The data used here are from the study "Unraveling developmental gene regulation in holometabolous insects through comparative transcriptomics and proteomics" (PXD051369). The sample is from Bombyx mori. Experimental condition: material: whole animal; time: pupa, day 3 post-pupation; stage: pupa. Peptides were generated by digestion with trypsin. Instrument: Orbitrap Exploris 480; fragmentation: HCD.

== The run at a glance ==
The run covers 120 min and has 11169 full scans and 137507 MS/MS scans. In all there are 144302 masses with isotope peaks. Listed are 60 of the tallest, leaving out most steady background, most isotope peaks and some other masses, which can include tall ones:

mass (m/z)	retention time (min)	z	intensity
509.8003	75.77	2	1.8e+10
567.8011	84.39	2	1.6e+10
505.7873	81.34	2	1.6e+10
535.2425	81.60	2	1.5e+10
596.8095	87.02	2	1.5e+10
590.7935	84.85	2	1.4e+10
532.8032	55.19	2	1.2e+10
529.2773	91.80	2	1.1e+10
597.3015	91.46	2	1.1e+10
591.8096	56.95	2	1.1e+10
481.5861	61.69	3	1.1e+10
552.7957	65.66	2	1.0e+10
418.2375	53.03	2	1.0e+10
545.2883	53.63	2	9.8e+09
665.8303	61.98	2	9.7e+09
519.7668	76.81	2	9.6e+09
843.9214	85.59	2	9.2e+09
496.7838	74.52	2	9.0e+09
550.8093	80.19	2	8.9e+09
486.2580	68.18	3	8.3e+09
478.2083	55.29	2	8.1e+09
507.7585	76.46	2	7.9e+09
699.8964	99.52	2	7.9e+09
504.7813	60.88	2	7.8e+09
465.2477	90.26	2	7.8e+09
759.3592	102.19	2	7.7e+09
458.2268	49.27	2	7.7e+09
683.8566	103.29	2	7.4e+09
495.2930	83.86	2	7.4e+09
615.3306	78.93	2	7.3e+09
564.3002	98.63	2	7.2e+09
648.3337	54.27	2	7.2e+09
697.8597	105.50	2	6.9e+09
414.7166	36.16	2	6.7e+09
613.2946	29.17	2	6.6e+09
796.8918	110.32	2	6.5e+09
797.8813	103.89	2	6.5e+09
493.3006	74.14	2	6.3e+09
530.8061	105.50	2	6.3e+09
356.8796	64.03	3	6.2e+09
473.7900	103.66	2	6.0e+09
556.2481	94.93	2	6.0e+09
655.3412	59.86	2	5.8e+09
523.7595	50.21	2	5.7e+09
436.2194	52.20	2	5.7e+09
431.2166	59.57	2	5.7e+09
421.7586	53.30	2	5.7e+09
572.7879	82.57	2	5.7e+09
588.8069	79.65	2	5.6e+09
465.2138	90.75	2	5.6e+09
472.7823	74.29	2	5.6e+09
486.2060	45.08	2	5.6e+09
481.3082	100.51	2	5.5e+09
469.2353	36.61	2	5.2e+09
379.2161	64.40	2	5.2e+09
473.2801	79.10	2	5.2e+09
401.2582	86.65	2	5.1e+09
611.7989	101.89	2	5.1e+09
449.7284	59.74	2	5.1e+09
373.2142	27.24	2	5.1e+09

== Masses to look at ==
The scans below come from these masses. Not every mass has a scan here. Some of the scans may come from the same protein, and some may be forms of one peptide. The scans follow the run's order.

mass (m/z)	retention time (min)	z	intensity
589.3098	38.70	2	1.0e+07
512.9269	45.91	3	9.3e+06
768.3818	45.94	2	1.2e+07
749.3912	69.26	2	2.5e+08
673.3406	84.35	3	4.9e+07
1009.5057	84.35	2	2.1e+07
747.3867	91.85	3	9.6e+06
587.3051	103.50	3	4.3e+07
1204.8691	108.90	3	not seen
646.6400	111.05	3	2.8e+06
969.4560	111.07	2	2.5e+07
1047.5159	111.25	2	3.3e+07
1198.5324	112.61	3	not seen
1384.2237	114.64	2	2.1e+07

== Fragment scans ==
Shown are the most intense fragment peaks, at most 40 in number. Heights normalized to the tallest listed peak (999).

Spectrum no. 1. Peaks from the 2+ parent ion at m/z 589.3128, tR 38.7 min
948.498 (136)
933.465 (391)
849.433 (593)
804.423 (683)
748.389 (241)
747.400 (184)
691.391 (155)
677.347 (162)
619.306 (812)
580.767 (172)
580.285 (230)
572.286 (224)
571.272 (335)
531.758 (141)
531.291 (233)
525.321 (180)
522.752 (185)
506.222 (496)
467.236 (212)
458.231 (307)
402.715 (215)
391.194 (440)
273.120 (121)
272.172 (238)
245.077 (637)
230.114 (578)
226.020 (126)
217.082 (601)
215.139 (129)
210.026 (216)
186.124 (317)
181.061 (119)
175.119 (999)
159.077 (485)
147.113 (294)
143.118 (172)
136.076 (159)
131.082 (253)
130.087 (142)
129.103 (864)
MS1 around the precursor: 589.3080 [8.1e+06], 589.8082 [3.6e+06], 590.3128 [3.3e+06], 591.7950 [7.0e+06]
Sequence: SAAVTALNSESK (good, 90%)
From: Citrate synthase (101737646, A0A8R1WJA5)
Labelled peaks: 147.113 = y1; 677.347 = y6; 748.389 = y7; 849.433 = y8; 948.498 = y9; 159.077 = b2; 230.114 = b3; 129.103 = y1-H2O; 130.087 = y1-NH3; 131.082 = a2

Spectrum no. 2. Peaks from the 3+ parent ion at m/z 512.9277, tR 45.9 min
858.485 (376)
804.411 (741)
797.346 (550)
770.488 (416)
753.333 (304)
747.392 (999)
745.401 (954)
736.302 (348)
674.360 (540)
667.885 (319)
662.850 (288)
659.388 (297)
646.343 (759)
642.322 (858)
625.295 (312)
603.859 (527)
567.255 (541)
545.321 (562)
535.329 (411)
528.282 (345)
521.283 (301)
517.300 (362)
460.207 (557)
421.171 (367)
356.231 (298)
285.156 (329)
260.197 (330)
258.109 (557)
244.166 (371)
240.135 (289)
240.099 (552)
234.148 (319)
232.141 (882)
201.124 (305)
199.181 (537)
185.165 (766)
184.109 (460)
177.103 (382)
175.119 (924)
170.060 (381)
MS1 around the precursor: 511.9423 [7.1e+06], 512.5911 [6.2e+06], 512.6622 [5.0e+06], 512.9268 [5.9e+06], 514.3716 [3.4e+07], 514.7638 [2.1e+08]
Sequence: KQVGDNFTEEQLK isolated at M+1 (firm, 99%)
From: Citrate synthase (101737646, A0A8R1WJA5)
Labelled peaks: 260.197 = y2; 517.300 = y4; 646.343 = y5; 747.392 = y6; 356.231 = b3; 528.282 = b5; 642.322 = b6; 240.135 = b2-NH3; 625.295 = b6-NH3; 285.156 = int QVG

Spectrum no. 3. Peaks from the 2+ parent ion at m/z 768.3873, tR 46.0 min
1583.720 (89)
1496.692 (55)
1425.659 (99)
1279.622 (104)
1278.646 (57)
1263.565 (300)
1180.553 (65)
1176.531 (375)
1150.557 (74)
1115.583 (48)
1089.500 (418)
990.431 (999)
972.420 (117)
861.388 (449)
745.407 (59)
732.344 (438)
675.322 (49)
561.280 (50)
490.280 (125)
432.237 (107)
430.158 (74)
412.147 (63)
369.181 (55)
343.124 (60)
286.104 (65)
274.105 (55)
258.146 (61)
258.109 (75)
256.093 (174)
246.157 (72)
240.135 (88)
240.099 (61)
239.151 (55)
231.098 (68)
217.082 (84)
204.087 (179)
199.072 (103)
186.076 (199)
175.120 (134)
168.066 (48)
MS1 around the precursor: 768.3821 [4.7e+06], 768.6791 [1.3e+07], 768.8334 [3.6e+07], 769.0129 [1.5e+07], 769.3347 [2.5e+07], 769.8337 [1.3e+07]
Sequence: KQVGDNFTEEQLK (tentative, 60%)
From: Citrate synthase (101737646, A0A8R1WJA5), if the peptide is right
Labelled peaks: 1180.553 = y10; 1279.622 = y11; 239.151 = b2-H2O; 240.135 = b2-NH3
Likely also present: GSESSVEEGNEWAR, 2+, precursor 768.83. Ions: 175.120 = y1; 246.157 = y2; 274.105 = b3; 432.237 = y3; 561.280 = y4; 675.322 = y5; 732.344 = y6; 861.388 = y7; 990.431 = y8; 1089.500 = y9; 1176.531 = y10; 1263.565 = y11

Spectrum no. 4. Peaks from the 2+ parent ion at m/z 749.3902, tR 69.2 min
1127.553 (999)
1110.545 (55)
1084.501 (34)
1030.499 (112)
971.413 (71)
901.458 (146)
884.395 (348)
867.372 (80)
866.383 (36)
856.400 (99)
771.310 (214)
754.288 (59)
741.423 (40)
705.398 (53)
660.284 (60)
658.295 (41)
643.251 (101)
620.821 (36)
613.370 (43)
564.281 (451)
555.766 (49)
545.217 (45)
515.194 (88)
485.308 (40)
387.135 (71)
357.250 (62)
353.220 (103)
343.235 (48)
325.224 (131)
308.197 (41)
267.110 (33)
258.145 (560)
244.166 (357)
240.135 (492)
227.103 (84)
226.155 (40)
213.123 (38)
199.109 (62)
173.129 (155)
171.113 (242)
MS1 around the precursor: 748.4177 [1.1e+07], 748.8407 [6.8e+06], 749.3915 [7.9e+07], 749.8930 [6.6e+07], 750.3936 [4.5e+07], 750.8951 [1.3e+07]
Sequence: GLSIPEC[Carbamidomethyl]QQQLPK (firm, 99%)
From: Citrate synthase (101737646, A0A8R1WJA5)
Labelled peaks: 244.166 = y2; 357.250 = y3; 485.308 = y4; 613.370 = y5; 741.423 = y6; 901.458 = y7; 1030.499 = y8; 1127.553 = y9; 564.281 = y9^2; 620.821 = y10^2; 171.113 = b2; 258.145 = b3; 226.155 = y2-H2O; 555.766 = y9-NH3^2; 240.135 = b3-H2O; 353.220 = b4-H2O; 199.109 = int PE-CO; 227.103 = int PE; 387.135 = int PEC[Carbamidomethyl]; 515.194 = int PEC[Carbamidomethyl]Q; 545.217 = int C[Carbamidomethyl]QQQ; 643.251 = int PEC[Carbamidomethyl]QQ; 771.310 = int PEC[Carbamidomethyl]QQQ

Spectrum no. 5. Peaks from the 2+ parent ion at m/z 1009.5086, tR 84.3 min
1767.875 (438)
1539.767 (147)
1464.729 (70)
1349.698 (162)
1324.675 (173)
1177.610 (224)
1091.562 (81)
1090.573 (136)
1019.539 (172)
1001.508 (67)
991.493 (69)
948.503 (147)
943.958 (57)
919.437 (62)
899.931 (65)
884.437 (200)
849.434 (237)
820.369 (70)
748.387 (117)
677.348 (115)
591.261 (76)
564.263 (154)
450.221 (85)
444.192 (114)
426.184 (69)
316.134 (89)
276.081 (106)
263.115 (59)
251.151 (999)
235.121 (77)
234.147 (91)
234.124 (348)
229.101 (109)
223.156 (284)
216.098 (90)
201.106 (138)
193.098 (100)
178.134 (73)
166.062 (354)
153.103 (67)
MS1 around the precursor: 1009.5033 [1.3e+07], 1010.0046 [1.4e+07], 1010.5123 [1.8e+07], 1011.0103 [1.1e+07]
Relative to scan 1, the neutral mass is about 840.39 Da heavier. Recurring here: that scan's y6, y7, y8 and y9.
Sequence: LHPMSQFSAAVTALNSESK (firm, 99%)
From: Citrate synthase (101737646, A0A8R1WJA5)
Labelled peaks: 234.147 = y2; 450.221 = y4; 564.263 = y5; 677.348 = y6; 748.387 = y7; 849.434 = y8; 948.503 = y9; 1019.539 = y10; 1090.573 = y11; 1177.610 = y12; 1324.675 = y13; 1539.767 = y15; 1767.875 = y17; 884.437 = y17^2; 251.151 = b2; 943.958 = y18-H2O^2; 223.156 = a2; 201.106 = int PM-CO; 216.098 = int SQ; 229.101 = int PM; 235.121 = int HP; 316.134 = int PMS; 444.192 = int PMSQ; 591.261 = int PMSQF

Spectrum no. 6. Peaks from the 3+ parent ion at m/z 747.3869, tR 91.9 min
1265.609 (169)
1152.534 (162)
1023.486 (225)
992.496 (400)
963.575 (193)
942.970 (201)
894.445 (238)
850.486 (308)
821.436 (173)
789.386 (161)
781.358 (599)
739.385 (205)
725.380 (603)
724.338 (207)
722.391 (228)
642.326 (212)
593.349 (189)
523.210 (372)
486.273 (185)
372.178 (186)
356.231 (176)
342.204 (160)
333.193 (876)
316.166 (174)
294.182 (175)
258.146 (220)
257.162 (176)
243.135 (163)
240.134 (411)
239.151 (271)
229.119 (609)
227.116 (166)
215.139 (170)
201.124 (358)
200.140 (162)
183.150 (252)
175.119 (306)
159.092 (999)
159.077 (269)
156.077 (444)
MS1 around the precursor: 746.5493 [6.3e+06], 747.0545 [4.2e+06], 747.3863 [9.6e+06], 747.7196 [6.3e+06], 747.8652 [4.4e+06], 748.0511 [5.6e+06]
Sequence: KQVGDNFTEEQLKEFIWK isolated at M+1 (good, 85%); else KQVGDNFTEEQ[Deamidated]LKEFIWK (speculative, 10%)
Deamidation and a 13C precursor both add about 1 Da.
From: Citrate synthase (101737646, A0A8R1WJA5)
Labelled peaks (top candidate): 333.193 = y2; 593.349 = y4; 722.391 = y5; 850.486 = y6; 963.575 = y7; 257.162 = b2; 356.231 = b3; 642.326 = b6; 789.386 = b7; 316.166 = y2-NH3; 239.151 = b2-H2O; 240.134 = b2-NH3; 159.092 = W immonium

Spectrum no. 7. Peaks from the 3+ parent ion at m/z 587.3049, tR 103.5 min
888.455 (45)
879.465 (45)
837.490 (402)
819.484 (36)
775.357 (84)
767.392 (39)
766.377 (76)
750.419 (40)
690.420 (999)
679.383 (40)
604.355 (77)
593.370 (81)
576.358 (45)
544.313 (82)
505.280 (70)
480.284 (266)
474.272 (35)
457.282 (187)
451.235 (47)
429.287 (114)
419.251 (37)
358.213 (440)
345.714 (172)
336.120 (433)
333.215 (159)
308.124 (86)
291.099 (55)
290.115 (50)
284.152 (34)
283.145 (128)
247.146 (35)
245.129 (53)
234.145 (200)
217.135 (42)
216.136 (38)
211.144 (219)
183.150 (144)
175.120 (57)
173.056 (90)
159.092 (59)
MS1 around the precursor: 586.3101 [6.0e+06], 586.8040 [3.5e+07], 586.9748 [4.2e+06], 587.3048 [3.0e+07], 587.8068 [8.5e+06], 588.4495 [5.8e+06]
Sequence: GLVWETSVLDADEGIR (good, 90%)
From: Citrate synthase (101737646, A0A8R1WJA5)
Labelled peaks: 175.120 = y1; 474.272 = y4; 775.357 = y7; 888.455 = y8; 159.092 = W immonium
Likely also present: DGYFPIFVSK, 2+, precursor 586.80. Ions: 173.056 = b2; 234.145 = y2; 333.215 = y3; 336.120 = b3; 480.284 = y4; 593.370 = y5; 690.420 = y6; 837.490 = y7

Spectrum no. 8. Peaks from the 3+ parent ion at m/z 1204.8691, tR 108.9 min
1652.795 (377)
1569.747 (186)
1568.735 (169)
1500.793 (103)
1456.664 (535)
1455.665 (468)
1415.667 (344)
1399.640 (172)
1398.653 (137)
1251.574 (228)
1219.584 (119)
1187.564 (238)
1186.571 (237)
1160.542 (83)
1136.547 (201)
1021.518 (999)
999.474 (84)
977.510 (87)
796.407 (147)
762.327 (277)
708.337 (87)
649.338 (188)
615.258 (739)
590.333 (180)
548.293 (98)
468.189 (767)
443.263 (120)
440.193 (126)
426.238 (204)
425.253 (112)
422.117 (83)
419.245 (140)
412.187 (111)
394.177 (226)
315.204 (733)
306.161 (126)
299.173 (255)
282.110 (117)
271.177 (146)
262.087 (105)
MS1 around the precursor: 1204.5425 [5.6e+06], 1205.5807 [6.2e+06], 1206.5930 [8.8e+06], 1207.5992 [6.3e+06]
Sequence: GIGAIDDNKDWSANYC[Carbamidomethyl]NM[Oxidation]LGFDDPQFTELMR isolated at M+3 (fair, 70%); else GIGAIDDNKDW[Oxidation]SANYC[Carbamidomethyl]NMLGFDDPQFTELMR isolated at M+3 (speculative, 20%)
Same sequence; the site is what is uncertain.
From: Citrate synthase (101737646, A0A8R1WJA5)
Labelled peaks (top candidate): 306.161 = y2; 419.245 = y3; 548.293 = y4; 649.338 = y5; 796.407 = y6; 1021.518 = y8; 1136.547 = y9; 1251.574 = y10; 1398.653 = y11; 1455.665 = y12; 299.173 = b4; 999.474 = b10; 271.177 = a4; 422.117 = int C[Carbamidomethyl]NM[Oxidation]; 1456.664 = y12 M+1

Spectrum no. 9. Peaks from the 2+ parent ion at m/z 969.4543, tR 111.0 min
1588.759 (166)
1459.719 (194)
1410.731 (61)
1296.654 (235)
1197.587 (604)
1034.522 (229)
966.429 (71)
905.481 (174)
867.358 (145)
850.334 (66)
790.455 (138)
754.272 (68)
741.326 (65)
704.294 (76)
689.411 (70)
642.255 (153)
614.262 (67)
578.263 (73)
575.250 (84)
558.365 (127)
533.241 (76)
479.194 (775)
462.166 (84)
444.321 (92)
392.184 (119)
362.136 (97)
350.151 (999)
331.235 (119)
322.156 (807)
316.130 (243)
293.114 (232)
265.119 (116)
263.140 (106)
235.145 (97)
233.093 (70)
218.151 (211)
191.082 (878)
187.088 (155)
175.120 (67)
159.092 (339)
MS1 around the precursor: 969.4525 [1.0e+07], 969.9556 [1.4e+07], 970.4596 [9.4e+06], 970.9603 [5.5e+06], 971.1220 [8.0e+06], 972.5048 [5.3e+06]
Sequence: YWEYVYEDTMNLIAK (firm, 99%)
From: Citrate synthase (101737646, A0A8R1WJA5)
Labelled peaks: 218.151 = y2; 331.235 = y3; 444.321 = y4; 558.365 = y5; 689.411 = y6; 790.455 = y7; 905.481 = y8; 1034.522 = y9; 1197.587 = y10; 1296.654 = y11; 1459.719 = y12; 1588.759 = y13; 350.151 = b2; 479.194 = b3; 642.255 = b4; 741.326 = b5; 322.156 = a2; 614.262 = a4; 235.145 = int YV-CO; 263.140 = int YV; 265.119 = int EY-CO; 293.114 = int EY; 316.130 = int WE; 392.184 = int EYV; 462.166 = int DTMN; 578.263 = int WEYV; 159.092 = W immonium

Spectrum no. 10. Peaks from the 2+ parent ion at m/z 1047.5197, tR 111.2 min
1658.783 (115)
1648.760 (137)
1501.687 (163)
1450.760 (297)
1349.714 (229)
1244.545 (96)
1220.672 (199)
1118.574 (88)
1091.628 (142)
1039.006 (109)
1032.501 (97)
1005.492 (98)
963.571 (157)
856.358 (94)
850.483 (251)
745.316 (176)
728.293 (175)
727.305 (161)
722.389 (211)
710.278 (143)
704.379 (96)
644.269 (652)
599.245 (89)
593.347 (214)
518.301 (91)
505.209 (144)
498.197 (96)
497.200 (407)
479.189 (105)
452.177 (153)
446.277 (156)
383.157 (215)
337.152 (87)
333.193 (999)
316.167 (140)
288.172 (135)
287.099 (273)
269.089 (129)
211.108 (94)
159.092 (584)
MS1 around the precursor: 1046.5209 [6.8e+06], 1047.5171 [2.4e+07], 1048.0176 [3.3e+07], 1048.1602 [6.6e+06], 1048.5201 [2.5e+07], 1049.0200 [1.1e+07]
Sequence: [Gln->pyro-Glu]-QVGDNFTEEQLKEFIWK (good, 90%)
From: Citrate synthase (101737646, A0A8R1WJA5)
Labelled peaks: 333.193 = y2; 446.277 = y3; 593.347 = y4; 722.389 = y5; 850.483 = y6; 963.571 = y7; 1091.628 = y8; 1220.672 = y9; 1349.714 = y10; 1450.760 = y11; 211.108 = b2; 383.157 = b4; 497.200 = b5; 644.269 = b6; 745.316 = b7; 1244.545 = b11; 1501.687 = b13; 1648.760 = b14; 316.167 = y2-NH3; 704.379 = y5-H2O; 479.189 = b5-H2O; 727.305 = b7-H2O; 728.293 = b7-NH3; 856.358 = b8-H2O; 1039.006 = precursor-NH3^2; 287.099 = int GDN; 518.301 = int LKEF; 159.092 = W immonium

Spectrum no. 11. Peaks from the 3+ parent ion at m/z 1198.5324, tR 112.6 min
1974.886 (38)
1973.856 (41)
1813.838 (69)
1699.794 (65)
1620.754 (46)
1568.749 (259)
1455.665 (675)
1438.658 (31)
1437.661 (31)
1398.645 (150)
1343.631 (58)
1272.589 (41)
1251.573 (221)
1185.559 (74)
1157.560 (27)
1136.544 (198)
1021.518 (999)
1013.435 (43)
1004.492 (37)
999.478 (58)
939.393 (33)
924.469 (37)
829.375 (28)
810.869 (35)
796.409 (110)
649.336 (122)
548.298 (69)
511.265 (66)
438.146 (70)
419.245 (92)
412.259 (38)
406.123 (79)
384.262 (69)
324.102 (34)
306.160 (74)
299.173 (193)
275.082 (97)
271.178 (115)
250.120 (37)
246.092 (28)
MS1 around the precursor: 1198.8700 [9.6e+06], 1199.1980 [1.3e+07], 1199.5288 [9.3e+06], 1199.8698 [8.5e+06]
Sequence: GIGAIDDNKDWSANYC[Carbamidomethyl]NMLGFDDPQFTELMR (firm, 99%)
From: Citrate synthase (101737646, A0A8R1WJA5)
Labelled peaks: 306.160 = y2; 419.245 = y3; 649.336 = y5; 796.409 = y6; 924.469 = y7; 1021.518 = y8; 511.265 = y8^2; 1136.544 = y9; 1251.573 = y10; 1398.645 = y11; 1455.665 = y12; 1568.749 = y13; 1699.794 = y14; 1813.838 = y15; 1973.856 = y16; 299.173 = b4; 412.259 = b5; 999.478 = b10; 1185.559 = b11; 1272.589 = b12; 1343.631 = b13; 1620.754 = b15; 810.869 = b15^2; 1013.435 = b18^2; 1004.492 = y8-NH3; 1437.661 = y12-H2O; 939.393 = b17-NH3^2; 271.178 = a4; 384.262 = a5; 1157.560 = a11; 246.092 = int NM; 275.082 = int C[Carbamidomethyl]N; 324.102 = int YC[Carbamidomethyl]; 406.123 = int C[Carbamidomethyl]NM; 438.146 = int NYC[Carbamidomethyl]; 1438.658 = y12-H2O M+1

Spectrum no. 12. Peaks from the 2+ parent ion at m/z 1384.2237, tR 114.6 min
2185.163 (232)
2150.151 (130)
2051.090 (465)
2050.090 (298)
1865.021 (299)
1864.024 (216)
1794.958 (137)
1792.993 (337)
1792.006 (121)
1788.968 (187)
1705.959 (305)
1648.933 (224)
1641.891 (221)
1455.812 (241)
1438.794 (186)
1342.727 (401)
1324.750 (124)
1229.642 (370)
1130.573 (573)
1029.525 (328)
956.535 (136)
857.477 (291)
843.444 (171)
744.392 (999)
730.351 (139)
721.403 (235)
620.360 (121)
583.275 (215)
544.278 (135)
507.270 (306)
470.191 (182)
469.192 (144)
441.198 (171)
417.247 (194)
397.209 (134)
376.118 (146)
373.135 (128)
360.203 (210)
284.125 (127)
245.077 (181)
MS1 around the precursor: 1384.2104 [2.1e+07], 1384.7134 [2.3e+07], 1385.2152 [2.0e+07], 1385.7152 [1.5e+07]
Sequence: GGEEPLPEGLFWLLVTGDIPTEAQAK (good, 90%)
From: Citrate synthase (101737646, A0A8R1WJA5)
Labelled peaks: 417.247 = y4; 744.392 = y7; 857.477 = y8; 1029.525 = y10; 1130.573 = y11; 1229.642 = y12; 1342.727 = y13; 1455.812 = y14; 1641.891 = y15; 1788.968 = y16; 2185.163 = y20; 373.135 = b4; 470.191 = b5; 583.275 = b6; 1438.794 = y14-NH3; 284.125 = int PEG; 397.209 = int LPEG; 544.278 = int PEGLF

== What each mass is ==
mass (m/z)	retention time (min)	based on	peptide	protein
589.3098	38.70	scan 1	SAAVTALNSESK	Citrate synthase (A0A8R1WJA5)
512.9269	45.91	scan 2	KQVGDNFTEEQLK isolated at M+1	Citrate synthase (A0A8R1WJA5)
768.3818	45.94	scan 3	KQVGDNFTEEQLK (uncertain)	Citrate synthase (A0A8R1WJA5), if the peptide is right
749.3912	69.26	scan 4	GLSIPEC[Carbamidomethyl]QQQLPK	Citrate synthase (A0A8R1WJA5)
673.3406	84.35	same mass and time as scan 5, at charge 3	LHPMSQFSAAVTALNSESK	Citrate synthase (A0A8R1WJA5)
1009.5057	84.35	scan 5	LHPMSQFSAAVTALNSESK	Citrate synthase (A0A8R1WJA5)
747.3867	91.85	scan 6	KQVGDNFTEEQLKEFIWK isolated at M+1	Citrate synthase (A0A8R1WJA5)
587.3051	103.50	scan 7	GLVWETSVLDADEGIR	Citrate synthase (A0A8R1WJA5)
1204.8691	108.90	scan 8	GIGAIDDNKDWSANYC[Carbamidomethyl]NM[Oxidation]LGFDDPQFTELMR isolated at M+3 (site uncertain)	Citrate synthase (A0A8R1WJA5)
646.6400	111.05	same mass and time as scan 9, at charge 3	YWEYVYEDTMNLIAK	Citrate synthase (A0A8R1WJA5)
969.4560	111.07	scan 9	YWEYVYEDTMNLIAK	Citrate synthase (A0A8R1WJA5)
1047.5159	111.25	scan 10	[Gln->pyro-Glu]-QVGDNFTEEQLKEFIWK	Citrate synthase (A0A8R1WJA5)
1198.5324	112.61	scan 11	GIGAIDDNKDWSANYC[Carbamidomethyl]NMLGFDDPQFTELMR	Citrate synthase (A0A8R1WJA5)
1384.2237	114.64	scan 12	GGEEPLPEGLFWLLVTGDIPTEAQAK	Citrate synthase (A0A8R1WJA5)

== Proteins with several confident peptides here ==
- Scans 1, 2, 4, 5, 6, 7, 8, 9, 10, 11 and 12: 10 peptides of Citrate synthase (101737646, A0A8R1WJA5). These scans cover residues 79-94, 97-109, 112-137, 164-182, 196-210, 228-258 and 319-336 of its 465 residues. Scan 3 may belong here too.